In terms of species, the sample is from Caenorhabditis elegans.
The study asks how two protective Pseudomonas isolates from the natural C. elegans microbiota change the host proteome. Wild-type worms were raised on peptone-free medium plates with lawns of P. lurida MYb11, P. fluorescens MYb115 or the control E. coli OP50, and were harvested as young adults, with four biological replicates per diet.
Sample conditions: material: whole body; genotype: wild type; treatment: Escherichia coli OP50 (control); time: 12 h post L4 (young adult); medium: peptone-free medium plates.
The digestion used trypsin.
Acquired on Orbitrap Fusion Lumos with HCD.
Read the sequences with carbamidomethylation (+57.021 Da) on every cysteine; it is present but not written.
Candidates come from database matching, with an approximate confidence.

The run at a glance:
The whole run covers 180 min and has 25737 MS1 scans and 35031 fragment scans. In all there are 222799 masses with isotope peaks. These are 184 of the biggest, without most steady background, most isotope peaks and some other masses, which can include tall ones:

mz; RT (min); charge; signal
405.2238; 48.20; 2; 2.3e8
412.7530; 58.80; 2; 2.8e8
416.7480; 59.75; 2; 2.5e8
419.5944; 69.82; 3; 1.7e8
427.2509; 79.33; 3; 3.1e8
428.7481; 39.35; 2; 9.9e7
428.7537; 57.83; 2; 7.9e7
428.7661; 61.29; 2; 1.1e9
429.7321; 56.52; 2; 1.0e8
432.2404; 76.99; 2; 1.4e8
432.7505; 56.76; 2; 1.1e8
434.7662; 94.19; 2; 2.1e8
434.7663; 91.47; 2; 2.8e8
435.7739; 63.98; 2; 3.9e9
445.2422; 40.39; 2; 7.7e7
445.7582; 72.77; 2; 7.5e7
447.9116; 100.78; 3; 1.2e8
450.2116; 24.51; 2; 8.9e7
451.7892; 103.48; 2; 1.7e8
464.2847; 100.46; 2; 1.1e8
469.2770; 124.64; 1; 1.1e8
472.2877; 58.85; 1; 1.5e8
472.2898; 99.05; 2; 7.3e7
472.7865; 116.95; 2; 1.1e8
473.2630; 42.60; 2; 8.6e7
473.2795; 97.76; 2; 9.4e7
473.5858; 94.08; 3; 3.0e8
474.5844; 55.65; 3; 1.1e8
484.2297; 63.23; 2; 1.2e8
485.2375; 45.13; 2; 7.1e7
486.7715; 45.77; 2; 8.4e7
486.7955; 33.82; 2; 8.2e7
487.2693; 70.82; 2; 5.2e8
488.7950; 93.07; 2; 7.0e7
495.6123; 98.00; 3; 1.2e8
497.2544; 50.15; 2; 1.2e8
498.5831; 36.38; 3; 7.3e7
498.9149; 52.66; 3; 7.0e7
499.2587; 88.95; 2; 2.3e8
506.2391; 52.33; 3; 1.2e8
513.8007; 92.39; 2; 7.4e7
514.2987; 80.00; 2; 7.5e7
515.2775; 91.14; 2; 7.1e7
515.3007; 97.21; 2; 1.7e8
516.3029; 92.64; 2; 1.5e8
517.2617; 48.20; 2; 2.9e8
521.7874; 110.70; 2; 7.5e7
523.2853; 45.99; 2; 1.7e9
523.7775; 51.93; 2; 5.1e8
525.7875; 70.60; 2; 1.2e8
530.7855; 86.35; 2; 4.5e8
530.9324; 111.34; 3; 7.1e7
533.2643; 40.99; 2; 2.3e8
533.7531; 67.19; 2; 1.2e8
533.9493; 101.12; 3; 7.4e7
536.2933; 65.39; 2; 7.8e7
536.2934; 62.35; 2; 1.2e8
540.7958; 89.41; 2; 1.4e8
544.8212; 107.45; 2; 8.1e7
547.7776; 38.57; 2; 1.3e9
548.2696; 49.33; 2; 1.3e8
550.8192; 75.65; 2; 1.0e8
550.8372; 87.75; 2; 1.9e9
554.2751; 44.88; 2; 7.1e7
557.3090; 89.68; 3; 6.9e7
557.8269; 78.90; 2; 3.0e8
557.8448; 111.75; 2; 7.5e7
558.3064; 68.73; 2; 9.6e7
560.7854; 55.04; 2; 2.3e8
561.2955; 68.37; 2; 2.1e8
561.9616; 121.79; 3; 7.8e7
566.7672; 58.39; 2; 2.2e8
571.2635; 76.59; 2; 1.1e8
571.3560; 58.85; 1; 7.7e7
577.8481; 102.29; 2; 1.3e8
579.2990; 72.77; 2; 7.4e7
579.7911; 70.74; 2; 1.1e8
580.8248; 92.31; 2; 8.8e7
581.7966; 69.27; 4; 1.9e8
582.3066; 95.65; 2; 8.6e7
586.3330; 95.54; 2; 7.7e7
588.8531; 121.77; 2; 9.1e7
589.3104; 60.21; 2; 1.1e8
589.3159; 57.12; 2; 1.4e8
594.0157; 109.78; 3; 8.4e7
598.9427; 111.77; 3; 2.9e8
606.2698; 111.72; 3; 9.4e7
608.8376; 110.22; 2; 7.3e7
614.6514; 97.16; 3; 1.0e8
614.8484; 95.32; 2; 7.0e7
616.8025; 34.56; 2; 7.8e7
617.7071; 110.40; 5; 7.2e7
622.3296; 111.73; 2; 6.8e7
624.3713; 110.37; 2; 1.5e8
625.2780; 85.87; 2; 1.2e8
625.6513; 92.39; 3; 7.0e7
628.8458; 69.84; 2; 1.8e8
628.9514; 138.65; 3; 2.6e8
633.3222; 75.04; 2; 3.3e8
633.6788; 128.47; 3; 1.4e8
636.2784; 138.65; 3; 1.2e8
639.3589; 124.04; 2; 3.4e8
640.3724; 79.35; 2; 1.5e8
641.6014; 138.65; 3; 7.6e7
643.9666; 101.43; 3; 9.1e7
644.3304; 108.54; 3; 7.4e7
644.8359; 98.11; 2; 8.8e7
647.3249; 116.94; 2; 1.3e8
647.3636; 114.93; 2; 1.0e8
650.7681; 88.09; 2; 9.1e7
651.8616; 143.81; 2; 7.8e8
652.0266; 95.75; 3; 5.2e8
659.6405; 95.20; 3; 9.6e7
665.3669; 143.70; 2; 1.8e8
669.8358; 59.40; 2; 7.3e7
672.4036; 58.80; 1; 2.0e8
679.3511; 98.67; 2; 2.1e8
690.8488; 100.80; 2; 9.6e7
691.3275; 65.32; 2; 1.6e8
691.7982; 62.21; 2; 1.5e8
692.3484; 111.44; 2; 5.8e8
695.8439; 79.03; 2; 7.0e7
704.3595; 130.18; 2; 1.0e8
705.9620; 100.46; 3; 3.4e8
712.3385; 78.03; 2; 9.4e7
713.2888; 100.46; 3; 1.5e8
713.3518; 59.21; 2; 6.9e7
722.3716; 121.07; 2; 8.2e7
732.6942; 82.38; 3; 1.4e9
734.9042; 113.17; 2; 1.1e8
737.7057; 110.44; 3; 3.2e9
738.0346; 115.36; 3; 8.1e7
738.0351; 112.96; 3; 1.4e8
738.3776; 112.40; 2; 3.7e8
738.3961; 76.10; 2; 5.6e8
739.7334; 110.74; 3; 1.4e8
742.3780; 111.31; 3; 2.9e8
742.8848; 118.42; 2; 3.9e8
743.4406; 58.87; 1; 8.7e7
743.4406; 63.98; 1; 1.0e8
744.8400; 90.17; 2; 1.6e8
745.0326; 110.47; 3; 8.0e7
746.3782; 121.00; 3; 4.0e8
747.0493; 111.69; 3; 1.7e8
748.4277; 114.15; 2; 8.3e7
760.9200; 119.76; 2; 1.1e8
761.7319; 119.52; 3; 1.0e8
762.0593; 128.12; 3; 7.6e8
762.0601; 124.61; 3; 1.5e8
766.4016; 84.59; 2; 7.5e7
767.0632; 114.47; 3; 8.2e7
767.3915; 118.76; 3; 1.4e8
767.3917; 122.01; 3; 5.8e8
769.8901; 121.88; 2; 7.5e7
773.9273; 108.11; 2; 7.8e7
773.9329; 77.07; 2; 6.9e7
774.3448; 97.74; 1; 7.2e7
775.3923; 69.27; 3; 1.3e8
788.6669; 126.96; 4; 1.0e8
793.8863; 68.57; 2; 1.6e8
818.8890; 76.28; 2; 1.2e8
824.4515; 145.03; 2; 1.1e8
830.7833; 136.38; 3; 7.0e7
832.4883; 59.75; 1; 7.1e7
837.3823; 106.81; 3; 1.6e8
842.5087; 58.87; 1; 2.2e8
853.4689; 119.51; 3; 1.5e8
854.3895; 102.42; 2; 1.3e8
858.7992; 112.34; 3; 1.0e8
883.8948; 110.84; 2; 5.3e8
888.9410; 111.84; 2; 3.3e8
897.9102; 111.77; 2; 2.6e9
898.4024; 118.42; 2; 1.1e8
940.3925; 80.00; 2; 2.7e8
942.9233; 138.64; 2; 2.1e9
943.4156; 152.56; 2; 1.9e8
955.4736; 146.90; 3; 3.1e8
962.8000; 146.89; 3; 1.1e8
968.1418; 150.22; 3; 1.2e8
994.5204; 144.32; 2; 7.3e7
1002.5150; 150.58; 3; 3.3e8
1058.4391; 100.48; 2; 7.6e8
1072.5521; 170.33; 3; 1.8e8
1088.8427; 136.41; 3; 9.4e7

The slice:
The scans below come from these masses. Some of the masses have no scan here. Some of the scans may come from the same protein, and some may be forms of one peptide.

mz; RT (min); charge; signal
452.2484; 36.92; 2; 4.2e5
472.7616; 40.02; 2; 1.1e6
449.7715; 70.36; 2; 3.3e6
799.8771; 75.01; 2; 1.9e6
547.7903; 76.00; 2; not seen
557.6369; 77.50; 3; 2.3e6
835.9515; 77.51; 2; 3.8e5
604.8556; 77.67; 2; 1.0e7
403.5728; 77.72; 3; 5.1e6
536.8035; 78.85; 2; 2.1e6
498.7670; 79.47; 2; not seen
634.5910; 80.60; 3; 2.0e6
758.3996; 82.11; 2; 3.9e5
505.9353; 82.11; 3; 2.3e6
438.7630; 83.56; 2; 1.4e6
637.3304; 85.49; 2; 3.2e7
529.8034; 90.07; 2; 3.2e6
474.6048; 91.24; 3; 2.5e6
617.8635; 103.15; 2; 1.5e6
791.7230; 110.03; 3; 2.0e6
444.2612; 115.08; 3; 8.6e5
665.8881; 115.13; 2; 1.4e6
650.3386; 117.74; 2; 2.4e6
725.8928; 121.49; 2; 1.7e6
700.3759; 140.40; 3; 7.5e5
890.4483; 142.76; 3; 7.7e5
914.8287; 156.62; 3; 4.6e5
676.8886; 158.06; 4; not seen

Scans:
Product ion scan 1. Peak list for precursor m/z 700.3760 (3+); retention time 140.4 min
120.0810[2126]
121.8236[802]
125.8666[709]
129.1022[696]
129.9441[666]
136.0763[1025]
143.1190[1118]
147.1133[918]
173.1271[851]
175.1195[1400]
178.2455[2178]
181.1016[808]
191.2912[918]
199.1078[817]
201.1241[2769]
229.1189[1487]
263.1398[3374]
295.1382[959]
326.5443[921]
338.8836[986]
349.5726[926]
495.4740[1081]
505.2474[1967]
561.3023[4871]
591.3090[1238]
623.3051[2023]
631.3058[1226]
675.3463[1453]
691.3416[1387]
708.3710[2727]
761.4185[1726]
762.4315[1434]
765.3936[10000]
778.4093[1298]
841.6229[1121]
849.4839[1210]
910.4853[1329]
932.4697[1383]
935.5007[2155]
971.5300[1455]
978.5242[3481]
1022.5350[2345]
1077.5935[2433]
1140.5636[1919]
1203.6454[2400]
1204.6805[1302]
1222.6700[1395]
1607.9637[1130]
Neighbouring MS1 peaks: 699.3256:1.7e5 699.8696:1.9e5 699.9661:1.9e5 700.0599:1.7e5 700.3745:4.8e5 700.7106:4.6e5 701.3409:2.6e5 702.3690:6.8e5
Interpretation: DIASVHILEVSGIGFGETVR, confident
Annotation: 765.3936 [y7], 561.3023 [y5], 978.5242 [b9], 201.1241 [a2], 708.3710 [y6], 1077.5935 [b10], 1203.6454 [b12-H2O], 1022.5350 [y10], 935.5007 [y9], 120.0810 [imm F], 623.3051 [b6], 229.1189 [b2], 175.1195 [y1], 691.3416 [y6-NH3], 849.4839 [b8]

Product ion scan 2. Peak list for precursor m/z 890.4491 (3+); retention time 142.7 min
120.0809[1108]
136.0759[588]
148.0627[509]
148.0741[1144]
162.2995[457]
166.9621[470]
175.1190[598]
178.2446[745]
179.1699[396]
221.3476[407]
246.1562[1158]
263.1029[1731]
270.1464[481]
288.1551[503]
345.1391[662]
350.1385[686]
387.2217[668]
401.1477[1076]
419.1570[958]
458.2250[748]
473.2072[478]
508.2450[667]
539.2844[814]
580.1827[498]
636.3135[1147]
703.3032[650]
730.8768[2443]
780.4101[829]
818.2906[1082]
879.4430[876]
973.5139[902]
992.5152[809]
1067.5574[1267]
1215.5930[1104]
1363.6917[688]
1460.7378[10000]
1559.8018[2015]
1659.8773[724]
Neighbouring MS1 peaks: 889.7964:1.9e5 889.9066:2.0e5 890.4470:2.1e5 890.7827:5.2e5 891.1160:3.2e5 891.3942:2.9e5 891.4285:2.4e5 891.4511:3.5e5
Interpretation: FDSSVSTSSIVVPEELLKDQFDAR, confident
Annotation: 1460.7378 [y12], 730.8768 [y12++], 1559.8018 [y13], 263.1029 [b2], 1067.5574 [y19++], 246.1562 [y2], 636.3135 [y5], 120.0809 [imm F], 419.1570 [b4-H2O], 973.5139 [y17++], 879.4430 [y7], 780.4101 [y13++], 992.5152 [y8], 1363.6917 [y11], 350.1385 [b3], 387.2217 [int(SSIV)], 508.2450 [y4], 175.1190 [y1], 288.1551 [int(VST)], 270.1464 [int(VST-H2O)]

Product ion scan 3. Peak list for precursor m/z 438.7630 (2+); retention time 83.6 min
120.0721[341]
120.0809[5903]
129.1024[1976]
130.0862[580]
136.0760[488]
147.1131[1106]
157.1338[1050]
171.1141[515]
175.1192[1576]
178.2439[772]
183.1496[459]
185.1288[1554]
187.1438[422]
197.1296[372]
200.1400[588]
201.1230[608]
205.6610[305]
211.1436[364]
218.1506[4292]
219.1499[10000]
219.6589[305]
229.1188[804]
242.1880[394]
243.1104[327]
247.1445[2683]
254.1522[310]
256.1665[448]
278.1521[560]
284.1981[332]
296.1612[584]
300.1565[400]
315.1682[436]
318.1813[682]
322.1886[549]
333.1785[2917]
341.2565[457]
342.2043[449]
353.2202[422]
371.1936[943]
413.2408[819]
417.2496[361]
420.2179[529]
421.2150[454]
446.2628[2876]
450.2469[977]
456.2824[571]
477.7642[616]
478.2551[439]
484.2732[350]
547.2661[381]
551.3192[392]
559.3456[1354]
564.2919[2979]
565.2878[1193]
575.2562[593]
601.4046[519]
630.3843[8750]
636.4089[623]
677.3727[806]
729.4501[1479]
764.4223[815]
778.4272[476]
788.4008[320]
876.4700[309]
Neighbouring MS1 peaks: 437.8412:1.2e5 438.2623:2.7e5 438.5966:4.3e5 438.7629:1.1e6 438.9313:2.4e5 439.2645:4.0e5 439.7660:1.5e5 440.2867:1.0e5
Interpretation: FVAIIDAK, confident
Annotation: 219.1499 [a2], 630.3843 [y6], 120.0809 [imm F], 218.1506 [y2], 333.1785 [y3], 446.2628 [y4], 247.1445 [b2], 129.1024 [y1-H2O], 185.1288 [int(AI)], 729.4501 [y7], 559.3456 [y5], 147.1131 [y1], 157.1338 [int(AI-CO)], 413.2408 [int(AIID)], 229.1188 [int(ID)], 318.1813 [b3], 201.1230 [y2-NH3], 200.1400 [y2-H2O], 130.0862 [y1-NH3], 171.1141 [int(VA)], 342.2043 [int(IID)], 315.1682 [y3-H2O], 300.1565 [int(IDA)], 284.1981 [int(VAI)]

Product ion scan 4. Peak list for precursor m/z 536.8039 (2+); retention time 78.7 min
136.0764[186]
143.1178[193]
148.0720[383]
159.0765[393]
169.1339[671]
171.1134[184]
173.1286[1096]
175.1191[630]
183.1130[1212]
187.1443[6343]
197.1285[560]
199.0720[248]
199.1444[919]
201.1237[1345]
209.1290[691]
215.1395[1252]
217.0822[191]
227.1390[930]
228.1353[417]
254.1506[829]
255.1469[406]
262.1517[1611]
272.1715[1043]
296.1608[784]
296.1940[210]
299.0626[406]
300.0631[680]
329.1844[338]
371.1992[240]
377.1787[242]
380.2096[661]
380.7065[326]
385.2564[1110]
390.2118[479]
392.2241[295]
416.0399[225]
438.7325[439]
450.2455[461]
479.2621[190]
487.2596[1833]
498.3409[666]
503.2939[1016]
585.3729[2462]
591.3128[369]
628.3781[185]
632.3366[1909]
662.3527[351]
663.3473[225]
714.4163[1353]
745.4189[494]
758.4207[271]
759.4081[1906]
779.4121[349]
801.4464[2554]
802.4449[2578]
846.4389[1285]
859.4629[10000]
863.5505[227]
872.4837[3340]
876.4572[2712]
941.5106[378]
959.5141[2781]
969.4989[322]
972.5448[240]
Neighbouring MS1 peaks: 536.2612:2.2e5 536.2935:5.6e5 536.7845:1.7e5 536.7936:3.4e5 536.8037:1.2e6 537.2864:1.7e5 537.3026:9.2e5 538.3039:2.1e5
Interpretation: LSASESILPR, confident
Annotation: 872.4837 [y8], 959.5141 [y9], 585.3729 [y5], 714.4163 [y6], 201.1237 [b2], 183.1130 [b2-H2O], 385.2564 [y3], 173.1286 [a2], 272.1715 [y2], 254.1506 [b3-H2O], 498.3409 [y4], 175.1191 [y1], 255.1469 [y2-NH3], 941.5106 [y9-H2O], 392.2241 [y7-H2O++]

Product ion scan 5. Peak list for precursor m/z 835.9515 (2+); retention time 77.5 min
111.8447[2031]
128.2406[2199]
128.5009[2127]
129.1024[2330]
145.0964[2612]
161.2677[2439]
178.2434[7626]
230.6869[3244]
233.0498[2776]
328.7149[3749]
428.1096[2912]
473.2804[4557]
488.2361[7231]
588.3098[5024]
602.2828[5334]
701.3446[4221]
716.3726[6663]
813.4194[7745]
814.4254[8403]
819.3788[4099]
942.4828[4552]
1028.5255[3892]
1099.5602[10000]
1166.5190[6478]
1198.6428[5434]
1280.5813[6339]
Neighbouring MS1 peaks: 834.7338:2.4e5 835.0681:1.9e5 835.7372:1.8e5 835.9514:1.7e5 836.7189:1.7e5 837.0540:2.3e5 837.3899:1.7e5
Interpretation: KTTAAVALVDVNPEDK, probable
Annotation: 1099.5602 [y10], 488.2361 [y4], 1198.6428 [y11], 602.2828 [y5], 473.2804 [b5], 701.3446 [y6], 1028.5255 [y9], 129.1024 [y1-H2O]

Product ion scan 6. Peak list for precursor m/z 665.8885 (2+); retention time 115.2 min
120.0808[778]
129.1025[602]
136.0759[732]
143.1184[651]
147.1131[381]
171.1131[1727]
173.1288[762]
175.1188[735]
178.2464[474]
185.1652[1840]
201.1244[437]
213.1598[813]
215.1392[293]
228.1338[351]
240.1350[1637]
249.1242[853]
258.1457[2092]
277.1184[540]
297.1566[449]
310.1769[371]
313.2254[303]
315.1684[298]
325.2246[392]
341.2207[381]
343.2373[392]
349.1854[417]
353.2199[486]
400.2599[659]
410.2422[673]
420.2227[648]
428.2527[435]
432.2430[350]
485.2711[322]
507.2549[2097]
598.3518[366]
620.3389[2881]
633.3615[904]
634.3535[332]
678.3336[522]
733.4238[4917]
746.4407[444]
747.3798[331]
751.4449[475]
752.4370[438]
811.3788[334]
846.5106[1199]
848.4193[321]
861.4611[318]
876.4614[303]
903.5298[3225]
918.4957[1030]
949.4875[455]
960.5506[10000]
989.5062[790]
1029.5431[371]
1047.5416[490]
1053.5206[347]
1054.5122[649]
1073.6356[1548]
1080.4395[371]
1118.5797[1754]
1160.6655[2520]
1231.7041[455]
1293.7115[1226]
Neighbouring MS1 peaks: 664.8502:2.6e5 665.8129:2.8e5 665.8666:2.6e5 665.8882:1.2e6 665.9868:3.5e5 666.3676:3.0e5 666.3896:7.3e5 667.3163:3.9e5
Interpretation: VASLGGIILSASSR, confident
Annotation: 960.5506 [y10], 733.4238 [y7], 903.5298 [y9], 620.3389 [y6], 1160.6655 [y12], 507.2549 [y5], 258.1457 [b3], 171.1131 [b2], 240.1350 [b3-H2O], 1073.6356 [y11], 846.5106 [y8], 173.1288 [int(SL-CO)], 175.1188 [y1], 410.2422 [b5-H2O], 400.2599 [a5], 143.1184 [a2], 420.2227 [y4], 353.2199 [b4-H2O], 1231.7041 [y13], 201.1244 [int(SL)], 428.2527 [b5], 349.1854 [y3], 341.2207 [int(LGGI)], 598.3518 [b7], 228.1338 [int(LGG)], 485.2711 [b6], 315.1684 [int(SLGG)]

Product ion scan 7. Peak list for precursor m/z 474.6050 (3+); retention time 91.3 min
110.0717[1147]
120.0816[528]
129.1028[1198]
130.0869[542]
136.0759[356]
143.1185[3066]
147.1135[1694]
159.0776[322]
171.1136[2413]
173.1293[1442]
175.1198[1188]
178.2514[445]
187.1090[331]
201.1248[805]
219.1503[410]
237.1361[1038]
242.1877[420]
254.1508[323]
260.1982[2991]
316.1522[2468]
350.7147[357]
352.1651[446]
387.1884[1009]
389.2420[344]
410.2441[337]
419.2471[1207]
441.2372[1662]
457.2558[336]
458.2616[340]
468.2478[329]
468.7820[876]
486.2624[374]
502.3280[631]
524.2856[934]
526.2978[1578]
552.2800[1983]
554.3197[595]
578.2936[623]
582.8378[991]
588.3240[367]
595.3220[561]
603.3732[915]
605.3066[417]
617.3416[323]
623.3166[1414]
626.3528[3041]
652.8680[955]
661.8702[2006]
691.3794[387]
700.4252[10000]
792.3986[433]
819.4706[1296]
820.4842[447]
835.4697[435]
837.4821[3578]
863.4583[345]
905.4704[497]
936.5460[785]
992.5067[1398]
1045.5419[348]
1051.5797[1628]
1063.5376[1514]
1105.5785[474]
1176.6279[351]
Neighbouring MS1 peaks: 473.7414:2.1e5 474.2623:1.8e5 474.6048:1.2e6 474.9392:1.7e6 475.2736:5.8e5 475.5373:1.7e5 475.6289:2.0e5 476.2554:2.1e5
Interpretation: VASLDVHPTIELK, confident
Annotation: 700.4252 [y6], 837.4821 [y7], 143.1185 [a2], 626.3528 [y11++], 260.1982 [y2], 316.1522 [int(SLD)], 171.1136 [b2], 661.8702 [y12++], 147.1135 [y1], 441.2372 [int(PTIE)], 1051.5797 [y9], 526.2978 [y9++], 173.1293 [int(SL-CO)], 819.4706 [y7-H2O], 419.2471 [y7++], 129.1028 [y1-H2O], 110.0717 [imm H], 237.1361 [int(VH)], 387.1884 [int(ASLD)], 582.8378 [y10++], 652.8680 [y12-H2O++], 603.3732 [y5], 468.7820 [y8++], 201.1248 [int(SL)], 936.5460 [y8], 502.3280 [y4], 554.3197 [int(PTIEL)], 130.0869 [y1-NH3], 352.1651 [int(DVH)], 242.1877 [y2-H2O], 486.2624 [b5], 350.7147 [y6++], 389.2420 [y3], 458.2616 [a5], 410.2441 [y7-H2O++], 468.2478 [b5-H2O], 617.3416 [y11-H2O++], 159.0776 [int(AS)]

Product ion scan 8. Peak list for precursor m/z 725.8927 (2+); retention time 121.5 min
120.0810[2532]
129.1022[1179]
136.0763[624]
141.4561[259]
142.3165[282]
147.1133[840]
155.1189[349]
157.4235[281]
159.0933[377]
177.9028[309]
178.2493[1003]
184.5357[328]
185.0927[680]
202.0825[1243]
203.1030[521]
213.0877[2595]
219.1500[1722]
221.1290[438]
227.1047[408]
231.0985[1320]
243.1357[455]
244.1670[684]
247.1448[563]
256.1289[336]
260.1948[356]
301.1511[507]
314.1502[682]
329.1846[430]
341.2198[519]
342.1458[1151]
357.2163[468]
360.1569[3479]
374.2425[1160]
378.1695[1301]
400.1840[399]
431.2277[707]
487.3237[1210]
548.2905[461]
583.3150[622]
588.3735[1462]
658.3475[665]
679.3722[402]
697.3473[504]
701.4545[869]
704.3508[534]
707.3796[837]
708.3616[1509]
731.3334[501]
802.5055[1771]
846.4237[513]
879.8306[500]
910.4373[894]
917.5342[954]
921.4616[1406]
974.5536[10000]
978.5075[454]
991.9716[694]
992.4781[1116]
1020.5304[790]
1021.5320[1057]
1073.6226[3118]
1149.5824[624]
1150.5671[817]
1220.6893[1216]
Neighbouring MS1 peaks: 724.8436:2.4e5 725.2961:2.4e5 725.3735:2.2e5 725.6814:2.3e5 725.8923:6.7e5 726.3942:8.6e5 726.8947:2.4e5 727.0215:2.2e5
Interpretation: ETFVGDTLTLNIK, confident
Annotation: 974.5536 [y9], 360.1569 [b3-H2O], 1073.6226 [y10], 213.0877 [b2-H2O], 120.0810 [imm F], 802.5055 [y7], 219.1500 [int(FV-CO)], 588.3735 [y5], 231.0985 [b2], 378.1695 [b3], 1220.6893 [y11], 487.3237 [y4], 129.1022 [y1-H2O], 374.2425 [y3], 917.5342 [y8], 701.4545 [y6], 147.1133 [y1], 247.1448 [int(FV)], 203.1030 [a2], 341.2198 [int(LNI)], 357.2163 [y3-NH3], 329.1846 [int(TLN)], 260.1948 [y2]

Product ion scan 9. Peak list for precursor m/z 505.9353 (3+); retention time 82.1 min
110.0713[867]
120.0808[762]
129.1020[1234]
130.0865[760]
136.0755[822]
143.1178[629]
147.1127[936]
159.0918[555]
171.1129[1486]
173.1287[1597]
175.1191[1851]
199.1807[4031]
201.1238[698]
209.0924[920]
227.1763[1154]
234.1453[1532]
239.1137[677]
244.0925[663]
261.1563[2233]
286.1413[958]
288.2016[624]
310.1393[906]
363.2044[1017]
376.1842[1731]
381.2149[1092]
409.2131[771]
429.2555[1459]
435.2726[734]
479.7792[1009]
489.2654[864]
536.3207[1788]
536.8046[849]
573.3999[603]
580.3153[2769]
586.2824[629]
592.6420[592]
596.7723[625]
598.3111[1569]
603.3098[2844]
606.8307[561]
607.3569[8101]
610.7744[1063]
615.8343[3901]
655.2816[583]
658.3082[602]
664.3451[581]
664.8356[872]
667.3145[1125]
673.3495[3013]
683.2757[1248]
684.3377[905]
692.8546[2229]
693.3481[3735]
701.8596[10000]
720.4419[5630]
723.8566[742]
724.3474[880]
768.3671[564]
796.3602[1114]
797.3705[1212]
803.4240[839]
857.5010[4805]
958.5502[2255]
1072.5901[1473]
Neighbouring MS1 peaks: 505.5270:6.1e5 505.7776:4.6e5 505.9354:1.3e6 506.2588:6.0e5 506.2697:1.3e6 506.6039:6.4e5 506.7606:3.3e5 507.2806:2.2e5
Interpretation: IGDASNTHIATFIR, confident
Annotation: 701.8596 [y13++], 607.3569 [y5], 720.4419 [y6], 857.5010 [y7], 615.8343 [y11++], 693.3481 [y13-NH3++], 673.3495 [y12++], 580.3153 [y10++], 958.5502 [y8], 692.8546 [y13-H2O++], 175.1191 [y1], 536.3207 [y4], 171.1129 [b2], 1072.5901 [y9], 429.2555 [y7++], 796.3602 [b8], 479.7792 [y8++], 286.1413 [b3], 664.8356 [y12-NH3++], 110.0713 [imm H], 536.8046 [y9++], 120.0808 [imm F], 435.2726 [y3], 239.1137 [int(TH)], 244.0925 [int(GDA)], 143.1178 [a2], 288.2016 [y2], 664.3451 [y12-H2O++], 768.3671 [a8], 606.8307 [y11-H2O++]

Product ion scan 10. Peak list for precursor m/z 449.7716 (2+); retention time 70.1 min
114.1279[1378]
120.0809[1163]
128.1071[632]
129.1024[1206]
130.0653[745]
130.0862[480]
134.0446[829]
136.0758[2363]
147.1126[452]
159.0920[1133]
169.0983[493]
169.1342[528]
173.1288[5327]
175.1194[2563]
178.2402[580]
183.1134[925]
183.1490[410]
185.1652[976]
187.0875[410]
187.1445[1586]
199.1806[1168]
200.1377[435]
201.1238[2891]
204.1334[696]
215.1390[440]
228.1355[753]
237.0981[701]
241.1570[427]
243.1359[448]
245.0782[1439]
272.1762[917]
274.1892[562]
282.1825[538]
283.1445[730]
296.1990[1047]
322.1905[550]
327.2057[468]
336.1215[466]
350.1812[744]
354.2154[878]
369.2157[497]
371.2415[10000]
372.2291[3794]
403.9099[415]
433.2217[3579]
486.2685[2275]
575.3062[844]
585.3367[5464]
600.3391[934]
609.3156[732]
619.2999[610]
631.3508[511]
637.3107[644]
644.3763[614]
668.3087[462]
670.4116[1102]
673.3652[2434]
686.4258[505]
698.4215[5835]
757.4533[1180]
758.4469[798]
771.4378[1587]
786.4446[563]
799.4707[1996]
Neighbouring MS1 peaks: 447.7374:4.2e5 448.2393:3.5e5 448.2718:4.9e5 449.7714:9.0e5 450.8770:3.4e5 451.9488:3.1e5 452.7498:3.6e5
Interpretation: VTIVDPVR, confident
Annotation: 371.2415 [y3], 698.4215 [y6], 585.3367 [y5], 173.1288 [a2], 201.1238 [b2], 175.1194 [y1], 486.2685 [y4], 799.4707 [y7], 187.1445 [int(TI-CO)], 296.1990 [b3-H2O], 183.1134 [b2-H2O], 354.2154 [y3-NH3], 274.1892 [y2], 215.1390 [int(TI)]

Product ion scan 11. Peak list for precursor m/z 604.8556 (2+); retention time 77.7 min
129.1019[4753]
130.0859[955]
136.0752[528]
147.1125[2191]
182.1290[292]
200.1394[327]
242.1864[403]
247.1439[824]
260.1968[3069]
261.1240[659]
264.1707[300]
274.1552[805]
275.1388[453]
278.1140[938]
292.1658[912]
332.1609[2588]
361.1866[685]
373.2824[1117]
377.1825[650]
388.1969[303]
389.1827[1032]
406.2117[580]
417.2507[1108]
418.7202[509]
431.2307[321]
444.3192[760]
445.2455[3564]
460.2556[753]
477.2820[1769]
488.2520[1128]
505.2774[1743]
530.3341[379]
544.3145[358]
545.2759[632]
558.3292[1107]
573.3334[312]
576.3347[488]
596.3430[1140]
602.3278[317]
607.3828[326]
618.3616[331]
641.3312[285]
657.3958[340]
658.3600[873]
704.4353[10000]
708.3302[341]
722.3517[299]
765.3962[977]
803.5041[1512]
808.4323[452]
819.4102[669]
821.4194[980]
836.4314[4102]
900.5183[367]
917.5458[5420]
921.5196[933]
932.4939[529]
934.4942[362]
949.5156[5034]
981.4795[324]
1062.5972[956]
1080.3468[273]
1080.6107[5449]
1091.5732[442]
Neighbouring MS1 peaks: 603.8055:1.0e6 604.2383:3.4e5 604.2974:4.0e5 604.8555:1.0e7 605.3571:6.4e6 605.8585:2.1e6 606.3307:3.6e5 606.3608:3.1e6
Interpretation: KYNVPYAIIK, confident
Annotation: 704.4353 [y6], 1080.6107 [y9], 917.5458 [y8], 949.5156 [b8], 129.1019 [y1-H2O], 836.4314 [b7], 445.2455 [int(PYAI)], 260.1968 [y2], 332.1609 [int(PYA)], 147.1125 [y1], 477.2820 [a4], 505.2774 [b4], 803.5041 [y7], 596.3430 [parent-NH3++], 488.2520 [b4-NH3], 373.2824 [y3], 558.3292 [int(PYAII)], 389.1827 [b3-NH3], 765.3962 [b6], 1062.5972 [b9], 130.0859 [y1-NH3], 278.1140 [int(YN)], 921.5196 [a8], 292.1658 [b2], 274.1552 [b2-H2O], 444.3192 [y4], 819.4102 [b7-NH3], 261.1240 [int(PY)], 377.1825 [int(YNV)], 406.2117 [b3], 932.4939 [b8-NH3], 136.0752 [imm Y], 418.7202 [b7++], 275.1388 [b2-NH3], 808.4323 [a7], 242.1864 [y2-H2O], 900.5183 [y8-NH3], 607.3828 [y5], 431.2307 [int(VPYA)], 602.3278 [b5], 388.1969 [b3-H2O], 264.1707 [a2]

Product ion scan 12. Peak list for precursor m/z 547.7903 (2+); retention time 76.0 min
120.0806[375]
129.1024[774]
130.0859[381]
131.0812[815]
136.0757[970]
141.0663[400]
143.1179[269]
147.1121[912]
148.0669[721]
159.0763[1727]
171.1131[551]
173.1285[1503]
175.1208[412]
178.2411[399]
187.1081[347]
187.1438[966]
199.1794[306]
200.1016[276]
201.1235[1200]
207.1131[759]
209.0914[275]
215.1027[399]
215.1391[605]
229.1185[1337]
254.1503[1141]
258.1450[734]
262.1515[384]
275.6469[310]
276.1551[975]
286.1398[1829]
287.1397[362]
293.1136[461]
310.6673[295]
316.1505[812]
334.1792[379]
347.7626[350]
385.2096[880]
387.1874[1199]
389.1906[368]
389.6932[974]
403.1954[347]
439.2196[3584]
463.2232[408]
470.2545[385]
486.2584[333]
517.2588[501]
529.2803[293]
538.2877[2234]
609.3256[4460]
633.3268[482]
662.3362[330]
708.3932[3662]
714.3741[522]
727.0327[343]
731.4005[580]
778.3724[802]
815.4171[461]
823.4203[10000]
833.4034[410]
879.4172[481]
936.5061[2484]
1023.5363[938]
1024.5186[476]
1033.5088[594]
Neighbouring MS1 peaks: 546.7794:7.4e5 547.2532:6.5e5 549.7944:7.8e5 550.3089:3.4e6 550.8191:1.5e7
Interpretation: ASIDVAVYEK, confident
Annotation: 823.4203 [y7], 609.3256 [y5], 708.3932 [y6], 439.2196 [y3], 936.5061 [y8], 538.2877 [y4], 286.1398 [int(DVA)], 159.0763 [b2], 173.1285 [int(SI-CO)], 229.1185 [int(ID)], 201.1235 [int(SI)], 387.1874 [b4], 254.1503 [b3-H2O], 276.1551 [y2], 136.0757 [imm Y], 1023.5363 [y9], 147.1121 [y1], 385.2096 [int(DVAV)], 131.0812 [a2], 316.1505 [int(SID)], 129.1024 [y1-H2O], 258.1450 [y2-H2O], 171.1131 [int(VA)], 293.1136 [int(YE)], 141.0663 [b2-H2O], 215.1027 [int(DV)], 130.0859 [y1-NH3], 334.1792 [int(AVY)], 187.1081 [int(DV-CO)], 486.2584 [b5], 143.1179 [int(VA-CO)]

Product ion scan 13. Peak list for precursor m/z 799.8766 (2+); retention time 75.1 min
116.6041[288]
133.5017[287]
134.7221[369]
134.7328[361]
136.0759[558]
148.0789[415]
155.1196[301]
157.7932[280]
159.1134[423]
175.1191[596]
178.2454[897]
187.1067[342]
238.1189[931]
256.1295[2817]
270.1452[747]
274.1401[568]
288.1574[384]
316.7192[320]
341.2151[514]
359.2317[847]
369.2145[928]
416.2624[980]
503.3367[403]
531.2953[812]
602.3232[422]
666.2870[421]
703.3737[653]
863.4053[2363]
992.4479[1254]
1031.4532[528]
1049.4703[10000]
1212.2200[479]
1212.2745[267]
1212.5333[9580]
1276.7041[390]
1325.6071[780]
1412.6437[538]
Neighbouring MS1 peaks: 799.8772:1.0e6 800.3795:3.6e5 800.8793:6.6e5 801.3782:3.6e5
Interpretation: VSSIYGECTADQIR, confident
Annotation: 1049.4703 [y9], 1212.5333 [y10], 256.1295 [b3-H2O], 863.4053 [y7], 992.4479 [y8], 416.2624 [y3], 369.2145 [b4-H2O], 1325.6071 [y11], 270.1452 [int(SSI-H2O)], 703.3737 [y6], 175.1191 [y1], 274.1401 [b3], 136.0759 [imm Y], 1412.6437 [y12], 1031.4532 [y9-H2O], 159.1134 [a2], 602.3232 [y5], 288.1574 [int(SSI)], 187.1067 [b2]

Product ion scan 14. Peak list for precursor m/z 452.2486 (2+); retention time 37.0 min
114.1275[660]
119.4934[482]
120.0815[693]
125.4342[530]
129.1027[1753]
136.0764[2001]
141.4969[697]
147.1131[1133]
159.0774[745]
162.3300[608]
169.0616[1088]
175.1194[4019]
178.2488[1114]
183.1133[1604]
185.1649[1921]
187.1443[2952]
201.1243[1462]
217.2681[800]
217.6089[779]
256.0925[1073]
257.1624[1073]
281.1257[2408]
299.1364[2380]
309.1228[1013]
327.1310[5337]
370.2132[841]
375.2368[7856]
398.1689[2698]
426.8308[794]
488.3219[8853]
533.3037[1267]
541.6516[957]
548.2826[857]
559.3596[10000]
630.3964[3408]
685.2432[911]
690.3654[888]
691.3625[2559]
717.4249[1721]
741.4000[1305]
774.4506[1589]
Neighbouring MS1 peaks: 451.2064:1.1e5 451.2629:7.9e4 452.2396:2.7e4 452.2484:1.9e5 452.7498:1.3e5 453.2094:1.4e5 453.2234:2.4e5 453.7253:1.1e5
Interpretation: EGSAAITVR, confident
Annotation: 559.3596 [y5], 488.3219 [y4], 375.2368 [y3], 327.1310 [b4-H2O], 175.1194 [y1], 630.3964 [y6], 398.1689 [b5-H2O], 717.4249 [y7], 183.1133 [int(TV-H2O)], 774.4506 [y8], 201.1243 [int(TV)], 169.0616 [b2-H2O], 256.0925 [b3-H2O], 257.1624 [y2-NH3], 159.0774 [a2]

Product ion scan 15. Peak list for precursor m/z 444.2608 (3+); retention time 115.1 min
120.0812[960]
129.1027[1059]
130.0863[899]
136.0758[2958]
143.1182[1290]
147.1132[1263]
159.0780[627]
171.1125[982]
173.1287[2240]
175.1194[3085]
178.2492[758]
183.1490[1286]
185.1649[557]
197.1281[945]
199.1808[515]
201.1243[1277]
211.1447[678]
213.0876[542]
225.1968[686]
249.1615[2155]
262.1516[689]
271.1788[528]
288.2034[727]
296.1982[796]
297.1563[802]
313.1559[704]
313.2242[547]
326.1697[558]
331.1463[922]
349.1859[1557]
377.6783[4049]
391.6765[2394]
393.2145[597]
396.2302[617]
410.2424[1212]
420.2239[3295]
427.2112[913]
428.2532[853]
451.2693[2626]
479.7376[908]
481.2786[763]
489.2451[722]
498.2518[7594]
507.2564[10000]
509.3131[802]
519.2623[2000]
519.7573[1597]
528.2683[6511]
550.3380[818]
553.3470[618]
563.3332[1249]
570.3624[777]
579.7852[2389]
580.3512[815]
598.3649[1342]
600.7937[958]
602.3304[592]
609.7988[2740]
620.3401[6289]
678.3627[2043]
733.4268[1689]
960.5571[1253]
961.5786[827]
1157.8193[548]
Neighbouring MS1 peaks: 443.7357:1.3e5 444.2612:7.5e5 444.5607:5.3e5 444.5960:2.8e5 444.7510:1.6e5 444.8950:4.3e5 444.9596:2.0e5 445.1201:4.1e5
Same neutral mass as scan 6, in a different charge state and at about the same time. The peaks in common include scan 6's b7, y1, y3, y4, y5, y6, y7 and y10.
Interpretation: VASLGGIILSASSR, confident
Annotation: 507.2564 [y5], 620.3401 [y6], 420.2239 [y4], 175.1194 [y1], 733.4268 [y7], 349.1859 [y3], 598.3649 [b7], 143.1182 [a2], 960.5571 [y10], 410.2424 [b5-H2O], 171.1125 [b2], 428.2532 [b5], 580.3512 [b7-H2O], 570.3624 [a7], 489.2451 [y5-H2O], 262.1516 [y2], 602.3304 [y6-H2O]

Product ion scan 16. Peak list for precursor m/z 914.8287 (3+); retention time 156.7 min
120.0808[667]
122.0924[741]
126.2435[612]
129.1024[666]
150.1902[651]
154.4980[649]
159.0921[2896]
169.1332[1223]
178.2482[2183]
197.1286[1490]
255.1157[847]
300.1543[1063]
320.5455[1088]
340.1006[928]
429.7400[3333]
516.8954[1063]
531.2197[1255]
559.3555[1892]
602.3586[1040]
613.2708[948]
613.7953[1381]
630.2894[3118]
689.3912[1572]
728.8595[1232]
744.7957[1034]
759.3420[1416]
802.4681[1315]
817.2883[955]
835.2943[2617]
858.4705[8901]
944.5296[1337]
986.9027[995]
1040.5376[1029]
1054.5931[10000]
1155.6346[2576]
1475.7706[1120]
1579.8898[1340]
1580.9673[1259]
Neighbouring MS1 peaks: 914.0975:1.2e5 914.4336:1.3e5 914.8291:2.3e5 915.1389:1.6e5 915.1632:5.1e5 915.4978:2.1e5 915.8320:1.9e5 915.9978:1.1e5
Interpretation: (+42.01)-STWNVEYLKPTLLTPVPSDIAISR, probable
Annotation: 1054.5931 [y10], 858.4705 [y8], 429.7400 [y8++], 630.2894 [b5], 159.0921 [imm W], 1155.6346 [y11], 559.3555 [y5], 197.1286 [int(PV)], 759.3420 [b6], 1579.8898 [y15], 531.2197 [b4], 169.1332 [int(PV-CO)], 300.1543 [int(DIA)], 613.2708 [b5-NH3]

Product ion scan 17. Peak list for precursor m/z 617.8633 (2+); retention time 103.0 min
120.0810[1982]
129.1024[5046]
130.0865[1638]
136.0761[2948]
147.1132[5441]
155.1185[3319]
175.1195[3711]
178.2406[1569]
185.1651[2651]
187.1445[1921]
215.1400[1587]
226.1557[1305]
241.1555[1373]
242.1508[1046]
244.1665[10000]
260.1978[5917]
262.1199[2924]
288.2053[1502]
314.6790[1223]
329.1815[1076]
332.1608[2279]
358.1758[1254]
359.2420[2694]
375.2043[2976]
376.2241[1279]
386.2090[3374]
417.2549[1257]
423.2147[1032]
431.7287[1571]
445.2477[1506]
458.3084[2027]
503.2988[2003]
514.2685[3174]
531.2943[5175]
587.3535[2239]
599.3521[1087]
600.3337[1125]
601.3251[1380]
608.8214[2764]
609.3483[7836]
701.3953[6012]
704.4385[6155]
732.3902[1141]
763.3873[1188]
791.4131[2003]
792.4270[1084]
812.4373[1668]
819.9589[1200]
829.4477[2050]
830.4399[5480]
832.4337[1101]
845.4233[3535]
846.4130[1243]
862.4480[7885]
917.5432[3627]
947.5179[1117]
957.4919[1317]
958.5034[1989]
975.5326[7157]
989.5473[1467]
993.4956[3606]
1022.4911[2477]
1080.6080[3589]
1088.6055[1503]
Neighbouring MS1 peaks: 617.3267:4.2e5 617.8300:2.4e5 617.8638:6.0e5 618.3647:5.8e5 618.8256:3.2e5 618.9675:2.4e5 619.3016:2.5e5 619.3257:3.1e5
Against scan 11, the neutral mass is about 26.02 Da heavier. Shared peaks include that scan's y1, y2, y6, y8 and y9. Moved by the same mass, divided by the ion's charge: that scan's b4 to 531.2943, b6 to 791.4131, b7 to 862.4480, b7++ to 431.7287, b8 to 975.5326.
Interpretation: (+26.02)-KYNVPYAIIK, probable
Annotation: 862.4480 [b7], 609.3483 [parent-NH3++], 975.5326 [b8], 704.4385 [y6], 260.1978 [y2], 147.1132 [y1], 531.2943 [b4], 129.1024 [y1-H2O], 917.5432 [y8], 1080.6080 [y9], 845.4233 [b7-NH3], 155.1185 [b1], 514.2685 [b4-NH3], 136.0761 [imm Y], 332.1608 [int(PYA)], 503.2988 [a4], 791.4131 [b6], 958.5034 [b8-NH3], 130.0865 [y1-NH3], 431.7287 [b7++], 445.2477 [int(PYAI)], 1088.6055 [b9], 314.6790 [b5++], 423.2147 [b7-NH3++]

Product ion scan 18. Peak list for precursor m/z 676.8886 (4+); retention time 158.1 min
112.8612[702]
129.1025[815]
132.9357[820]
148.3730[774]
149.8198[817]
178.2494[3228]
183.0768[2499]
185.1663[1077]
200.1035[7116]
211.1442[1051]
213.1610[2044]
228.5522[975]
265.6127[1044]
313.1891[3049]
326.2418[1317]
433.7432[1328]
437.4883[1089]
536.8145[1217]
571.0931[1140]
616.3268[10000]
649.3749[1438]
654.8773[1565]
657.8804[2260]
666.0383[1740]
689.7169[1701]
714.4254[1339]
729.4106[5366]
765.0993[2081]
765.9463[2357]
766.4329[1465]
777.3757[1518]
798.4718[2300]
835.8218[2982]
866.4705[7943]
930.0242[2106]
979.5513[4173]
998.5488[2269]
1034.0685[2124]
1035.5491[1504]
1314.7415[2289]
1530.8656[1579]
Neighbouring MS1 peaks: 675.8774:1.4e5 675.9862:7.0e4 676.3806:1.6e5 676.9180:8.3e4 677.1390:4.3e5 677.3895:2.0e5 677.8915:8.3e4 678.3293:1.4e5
Interpretation: AQLVLIAHDVNPLEIVLHLPALCR, probable
Annotation: 616.3268 [y5], 866.4705 [y7], 200.1035 [b2], 729.4106 [y6], 979.5513 [y8], 313.1891 [b3], 835.8218 [y22+++], 183.0768 [b2-NH3], 765.9463 [y13++], 998.5488 [y17++], 1034.0685 [y18++], 930.0242 [y16++], 765.0993 [y20+++], 213.1610 [int(LV)], 666.0383 [y17+++], 689.7169 [y18+++], 1530.8656 [y13], 433.7432 [y7++], 185.1663 [int(LV-CO)], 211.1442 [int(PL)]

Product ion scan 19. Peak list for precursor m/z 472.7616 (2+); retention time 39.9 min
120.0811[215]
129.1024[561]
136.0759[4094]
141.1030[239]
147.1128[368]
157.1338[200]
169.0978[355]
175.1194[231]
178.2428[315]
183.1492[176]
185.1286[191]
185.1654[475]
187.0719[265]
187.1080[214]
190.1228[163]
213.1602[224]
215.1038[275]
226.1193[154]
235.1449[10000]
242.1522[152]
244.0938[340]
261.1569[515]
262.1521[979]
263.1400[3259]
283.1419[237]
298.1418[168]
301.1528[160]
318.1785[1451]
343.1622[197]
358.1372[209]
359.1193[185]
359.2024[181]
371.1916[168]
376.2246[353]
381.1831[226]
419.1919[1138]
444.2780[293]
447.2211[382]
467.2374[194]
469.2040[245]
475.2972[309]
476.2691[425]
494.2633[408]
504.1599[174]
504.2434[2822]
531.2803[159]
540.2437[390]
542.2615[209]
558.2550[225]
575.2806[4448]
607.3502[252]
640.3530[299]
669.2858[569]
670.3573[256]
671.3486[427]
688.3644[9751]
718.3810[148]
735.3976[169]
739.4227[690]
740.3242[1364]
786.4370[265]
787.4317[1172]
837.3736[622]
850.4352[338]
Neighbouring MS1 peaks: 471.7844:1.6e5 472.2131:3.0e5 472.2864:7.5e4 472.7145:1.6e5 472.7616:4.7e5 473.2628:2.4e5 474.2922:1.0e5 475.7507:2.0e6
Interpretation: KQIENANK, likely
Annotation: 688.3644 [y6], 575.2806 [y5], 129.1024 [y1-H2O], 261.1569 [y2], 671.3486 [y6-NH3], 147.1128 [y1], 670.3573 [y6-H2O], 558.2550 [y5-NH3], 371.1916 [int(QIE)]

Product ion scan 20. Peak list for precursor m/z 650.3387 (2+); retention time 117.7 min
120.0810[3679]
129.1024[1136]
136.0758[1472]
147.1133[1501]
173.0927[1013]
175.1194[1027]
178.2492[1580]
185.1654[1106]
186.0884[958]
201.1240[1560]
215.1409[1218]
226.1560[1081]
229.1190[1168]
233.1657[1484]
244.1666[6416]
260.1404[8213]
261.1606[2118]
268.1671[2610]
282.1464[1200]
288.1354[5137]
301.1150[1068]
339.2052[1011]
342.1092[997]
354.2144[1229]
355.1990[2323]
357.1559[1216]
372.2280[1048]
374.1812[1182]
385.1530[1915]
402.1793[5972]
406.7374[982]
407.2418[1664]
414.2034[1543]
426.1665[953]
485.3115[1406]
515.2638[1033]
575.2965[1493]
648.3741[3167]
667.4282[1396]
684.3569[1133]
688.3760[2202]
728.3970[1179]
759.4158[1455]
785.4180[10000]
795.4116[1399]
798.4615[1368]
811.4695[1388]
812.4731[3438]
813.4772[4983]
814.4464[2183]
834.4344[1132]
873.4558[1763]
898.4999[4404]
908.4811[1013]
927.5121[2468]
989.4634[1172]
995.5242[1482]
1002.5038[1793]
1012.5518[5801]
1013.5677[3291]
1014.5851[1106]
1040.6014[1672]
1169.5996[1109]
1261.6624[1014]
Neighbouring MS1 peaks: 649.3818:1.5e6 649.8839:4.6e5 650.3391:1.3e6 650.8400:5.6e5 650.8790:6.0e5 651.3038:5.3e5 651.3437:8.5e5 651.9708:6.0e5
Interpretation: (+26.02)-NFNIGQDIQPK, probable
Annotation: 785.4180 [y7], 260.1404 [a2], 244.1666 [y2], 402.1793 [b3], 1012.5518 [y9], 288.1354 [b2], 898.4999 [y8], 120.0810 [imm F], 355.1990 [y3-NH3], 385.1530 [b3-NH3], 201.1240 [int(DI-CO)], 414.2034 [int(IGQD)], 147.1133 [y1], 995.5242 [y9-NH3], 485.3115 [y4], 354.2144 [y3-H2O], 374.1812 [a3], 728.3970 [y6], 229.1190 [int(DI)], 129.1024 [y1-H2O], 226.1560 [y2-H2O], 301.1150 [int(GQD)], 372.2280 [y3], 515.2638 [b4], 339.2052 [int(IQP)], 186.0884 [int(GQ)]

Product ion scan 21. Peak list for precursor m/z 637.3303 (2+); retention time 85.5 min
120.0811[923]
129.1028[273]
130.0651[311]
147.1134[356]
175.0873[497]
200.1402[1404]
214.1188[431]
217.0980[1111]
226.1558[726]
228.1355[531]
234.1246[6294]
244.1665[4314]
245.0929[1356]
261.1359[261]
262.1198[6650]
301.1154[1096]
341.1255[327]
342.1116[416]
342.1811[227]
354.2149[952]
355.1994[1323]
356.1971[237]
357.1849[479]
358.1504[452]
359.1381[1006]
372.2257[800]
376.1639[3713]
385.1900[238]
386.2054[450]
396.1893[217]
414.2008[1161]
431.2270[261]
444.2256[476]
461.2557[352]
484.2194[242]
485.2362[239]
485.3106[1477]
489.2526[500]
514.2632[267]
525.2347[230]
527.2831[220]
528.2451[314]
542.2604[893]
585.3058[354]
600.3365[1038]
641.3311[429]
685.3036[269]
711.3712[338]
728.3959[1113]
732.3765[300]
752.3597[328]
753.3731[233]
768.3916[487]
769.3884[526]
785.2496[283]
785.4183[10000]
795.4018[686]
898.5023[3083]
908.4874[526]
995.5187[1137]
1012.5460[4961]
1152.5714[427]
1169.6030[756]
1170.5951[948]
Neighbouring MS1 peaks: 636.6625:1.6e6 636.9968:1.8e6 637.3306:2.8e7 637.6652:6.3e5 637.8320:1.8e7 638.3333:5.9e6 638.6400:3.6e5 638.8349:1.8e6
Against scan 20, the neutral mass is about 26.02 Da lighter. Recurring here: scan 20's y1, y2, y3, y4, y6, y7, y8 and y9. Shifted by that mass: scan 20's b2 to 262.1198, b3 to 376.1639, b4 to 489.2526.
Interpretation: NFNIGQDIQPK, confident
Annotation: 785.4183 [y7], 262.1198 [b2], 234.1246 [a2], 1012.5460 [y9], 244.1665 [y2], 376.1639 [b3], 898.5023 [y8], 485.3106 [y4], 200.1402 [int(NI-CO)], 245.0929 [b2-NH3], 355.1994 [y3-NH3], 414.2008 [int(IGQD)], 995.5187 [y9-NH3], 728.3959 [y6], 301.1154 [int(GQD)], 600.3365 [y5], 359.1381 [b3-NH3], 354.2149 [y3-H2O], 120.0811 [imm F], 372.2257 [y3], 226.1558 [y2-H2O], 228.1355 [int(NI)], 489.2526 [b4], 768.3916 [y7-NH3], 358.1504 [b3-H2O], 147.1134 [y1], 461.2557 [a4], 711.3712 [y6-NH3], 129.1028 [y1-H2O], 485.2362 [int(QDIQ)]

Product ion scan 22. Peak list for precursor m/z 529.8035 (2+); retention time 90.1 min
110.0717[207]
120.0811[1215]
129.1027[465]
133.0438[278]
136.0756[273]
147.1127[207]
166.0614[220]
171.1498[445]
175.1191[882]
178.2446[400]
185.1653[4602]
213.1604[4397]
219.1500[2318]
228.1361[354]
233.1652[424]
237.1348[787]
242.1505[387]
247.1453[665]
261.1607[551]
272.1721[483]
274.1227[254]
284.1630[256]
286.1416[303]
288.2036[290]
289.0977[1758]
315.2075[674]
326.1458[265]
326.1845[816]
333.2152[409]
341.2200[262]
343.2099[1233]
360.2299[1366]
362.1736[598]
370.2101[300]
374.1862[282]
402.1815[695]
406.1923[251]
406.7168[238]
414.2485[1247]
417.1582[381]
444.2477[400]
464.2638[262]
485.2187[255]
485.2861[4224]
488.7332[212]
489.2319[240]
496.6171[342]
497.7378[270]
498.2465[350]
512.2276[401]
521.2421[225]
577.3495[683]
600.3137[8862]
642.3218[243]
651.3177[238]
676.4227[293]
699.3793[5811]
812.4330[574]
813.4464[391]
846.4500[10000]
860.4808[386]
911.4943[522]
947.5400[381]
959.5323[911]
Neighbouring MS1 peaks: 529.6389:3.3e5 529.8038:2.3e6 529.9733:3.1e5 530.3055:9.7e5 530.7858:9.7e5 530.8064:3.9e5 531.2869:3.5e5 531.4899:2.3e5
Interpretation: VLFVDAAPAR, confident
Annotation: 846.4500 [y8], 600.3137 [y6], 699.3793 [y7], 185.1653 [a2], 213.1604 [b2], 485.2861 [y5], 219.1500 [int(FV-CO)], 360.2299 [b3], 414.2485 [y4], 343.2099 [y3], 120.0811 [imm F], 959.5323 [y9], 175.1191 [y1], 326.1845 [y3-NH3], 247.1453 [int(FV)], 362.1736 [int(FVD)], 261.1607 [int(LF)], 233.1652 [int(LF-CO)], 813.4464 [b8], 286.1416 [int(VDA)]

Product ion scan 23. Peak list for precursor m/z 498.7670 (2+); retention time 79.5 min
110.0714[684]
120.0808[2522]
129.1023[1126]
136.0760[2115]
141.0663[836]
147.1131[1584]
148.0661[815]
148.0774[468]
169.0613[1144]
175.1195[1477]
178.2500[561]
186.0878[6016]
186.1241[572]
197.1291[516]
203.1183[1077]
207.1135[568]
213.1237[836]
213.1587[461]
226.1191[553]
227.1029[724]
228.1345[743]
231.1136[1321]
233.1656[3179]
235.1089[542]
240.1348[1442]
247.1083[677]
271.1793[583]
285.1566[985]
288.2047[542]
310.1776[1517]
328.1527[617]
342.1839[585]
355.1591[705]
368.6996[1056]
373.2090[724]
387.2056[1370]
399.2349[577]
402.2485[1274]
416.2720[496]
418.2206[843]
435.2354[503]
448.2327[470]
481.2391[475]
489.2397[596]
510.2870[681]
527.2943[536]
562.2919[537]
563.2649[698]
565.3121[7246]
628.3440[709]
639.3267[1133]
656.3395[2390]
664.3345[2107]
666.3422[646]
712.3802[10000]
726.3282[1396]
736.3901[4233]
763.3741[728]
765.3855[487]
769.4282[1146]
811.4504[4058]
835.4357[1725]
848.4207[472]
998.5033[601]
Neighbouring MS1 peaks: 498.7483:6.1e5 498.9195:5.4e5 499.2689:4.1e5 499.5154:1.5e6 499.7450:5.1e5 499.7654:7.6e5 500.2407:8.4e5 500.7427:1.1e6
Interpretation: ANVFYNIR, confident
Annotation: 712.3802 [y5], 565.3121 [y4], 186.0878 [b2], 811.4504 [y6], 120.0808 [imm F], 136.0760 [imm Y], 175.1195 [y1], 402.2485 [y3], 169.0613 [b2-NH3], 285.1566 [b3], 228.1345 [int(NI)], 271.1793 [y2-NH3], 288.2047 [y2]
Probable second peptide in the scan: RELQELVQYPVEHPEK (4+, m/z 499.26): 147.1131 [y1], 373.2090 [y3], 399.2349 [b3], 527.2943 [b4], 656.3395 [b5], 769.4282 [b6], 835.4357 [y7], 998.5033 [y8]

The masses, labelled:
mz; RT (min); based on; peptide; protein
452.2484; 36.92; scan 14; EGSAAITVR; npp-12
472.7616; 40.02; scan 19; KQIENANK (uncertain); formate--tetrahydrofolate ligase (Q21284), if the peptide is right
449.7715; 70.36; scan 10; VTIVDPVR; npp-12
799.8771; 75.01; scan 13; VSSIYGECTADQIR; npp-12
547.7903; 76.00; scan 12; ASIDVAVYEK; npp-12
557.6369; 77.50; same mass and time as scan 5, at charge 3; KTTAAVALVDVNPEDK; rpl-7A
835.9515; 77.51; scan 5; KTTAAVALVDVNPEDK; rpl-7A
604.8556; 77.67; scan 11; KYNVPYAIIK; rpl-7A
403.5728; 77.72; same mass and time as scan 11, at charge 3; KYNVPYAIIK; rpl-7A
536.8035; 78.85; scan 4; LSASESILPR; npp-12
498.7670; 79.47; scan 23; ANVFYNIR; npp-12
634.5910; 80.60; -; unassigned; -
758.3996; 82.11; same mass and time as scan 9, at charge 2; IGDASNTHIATFIR; npp-12
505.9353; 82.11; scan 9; IGDASNTHIATFIR; npp-12
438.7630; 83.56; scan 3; FVAIIDAK; npp-12
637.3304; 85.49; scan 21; NFNIGQDIQPK; rpl-7A
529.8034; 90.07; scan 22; VLFVDAAPAR; npp-12
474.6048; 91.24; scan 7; VASLDVHPTIELK; npp-12
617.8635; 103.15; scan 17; (+26.02)-KYNVPYAIIK; rpl-7A
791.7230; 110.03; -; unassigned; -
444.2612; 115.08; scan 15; VASLGGIILSASSR; npp-12
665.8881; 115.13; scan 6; VASLGGIILSASSR; npp-12
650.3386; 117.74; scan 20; (+26.02)-NFNIGQDIQPK; rpl-7A
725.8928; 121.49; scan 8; ETFVGDTLTLNIK; npp-12
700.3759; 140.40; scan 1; DIASVHILEVSGIGFGETVR; npp-12
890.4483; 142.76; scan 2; FDSSVSTSSIVVPEELLKDQFDAR; npp-12
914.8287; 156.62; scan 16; (+42.01)-STWNVEYLKPTLLTPVPSDIAISR; formate--tetrahydrofolate ligase (Q21284)
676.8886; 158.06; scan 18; AQLVLIAHDVNPLEIVLHLPALCR; rpl-7A

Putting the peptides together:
- Scans 1, 2, 3, 4, 6, 7, 8, 9, 10, 12, 13, 14, 15, 22 and 23: 14 peptides of BIG2 domain-containing protein (npp-12, P91495). These scans cover residues 127-136, 411-418, 434-441, 511-543, 615-624, 1080-1093, 1259-1267, 1286-1298, 1371-1394, 1509-1522, 1569-1592 and 1675-1682 of its 1847 residues.
- Scans 5, 11, 17, 18, 20 and 21: 4 peptides of Large ribosomal subunit protein eL8 (rpl-7A, Q966C6). These scans cover residues 39-49, 153-186 and 198-213 of its 265 residues.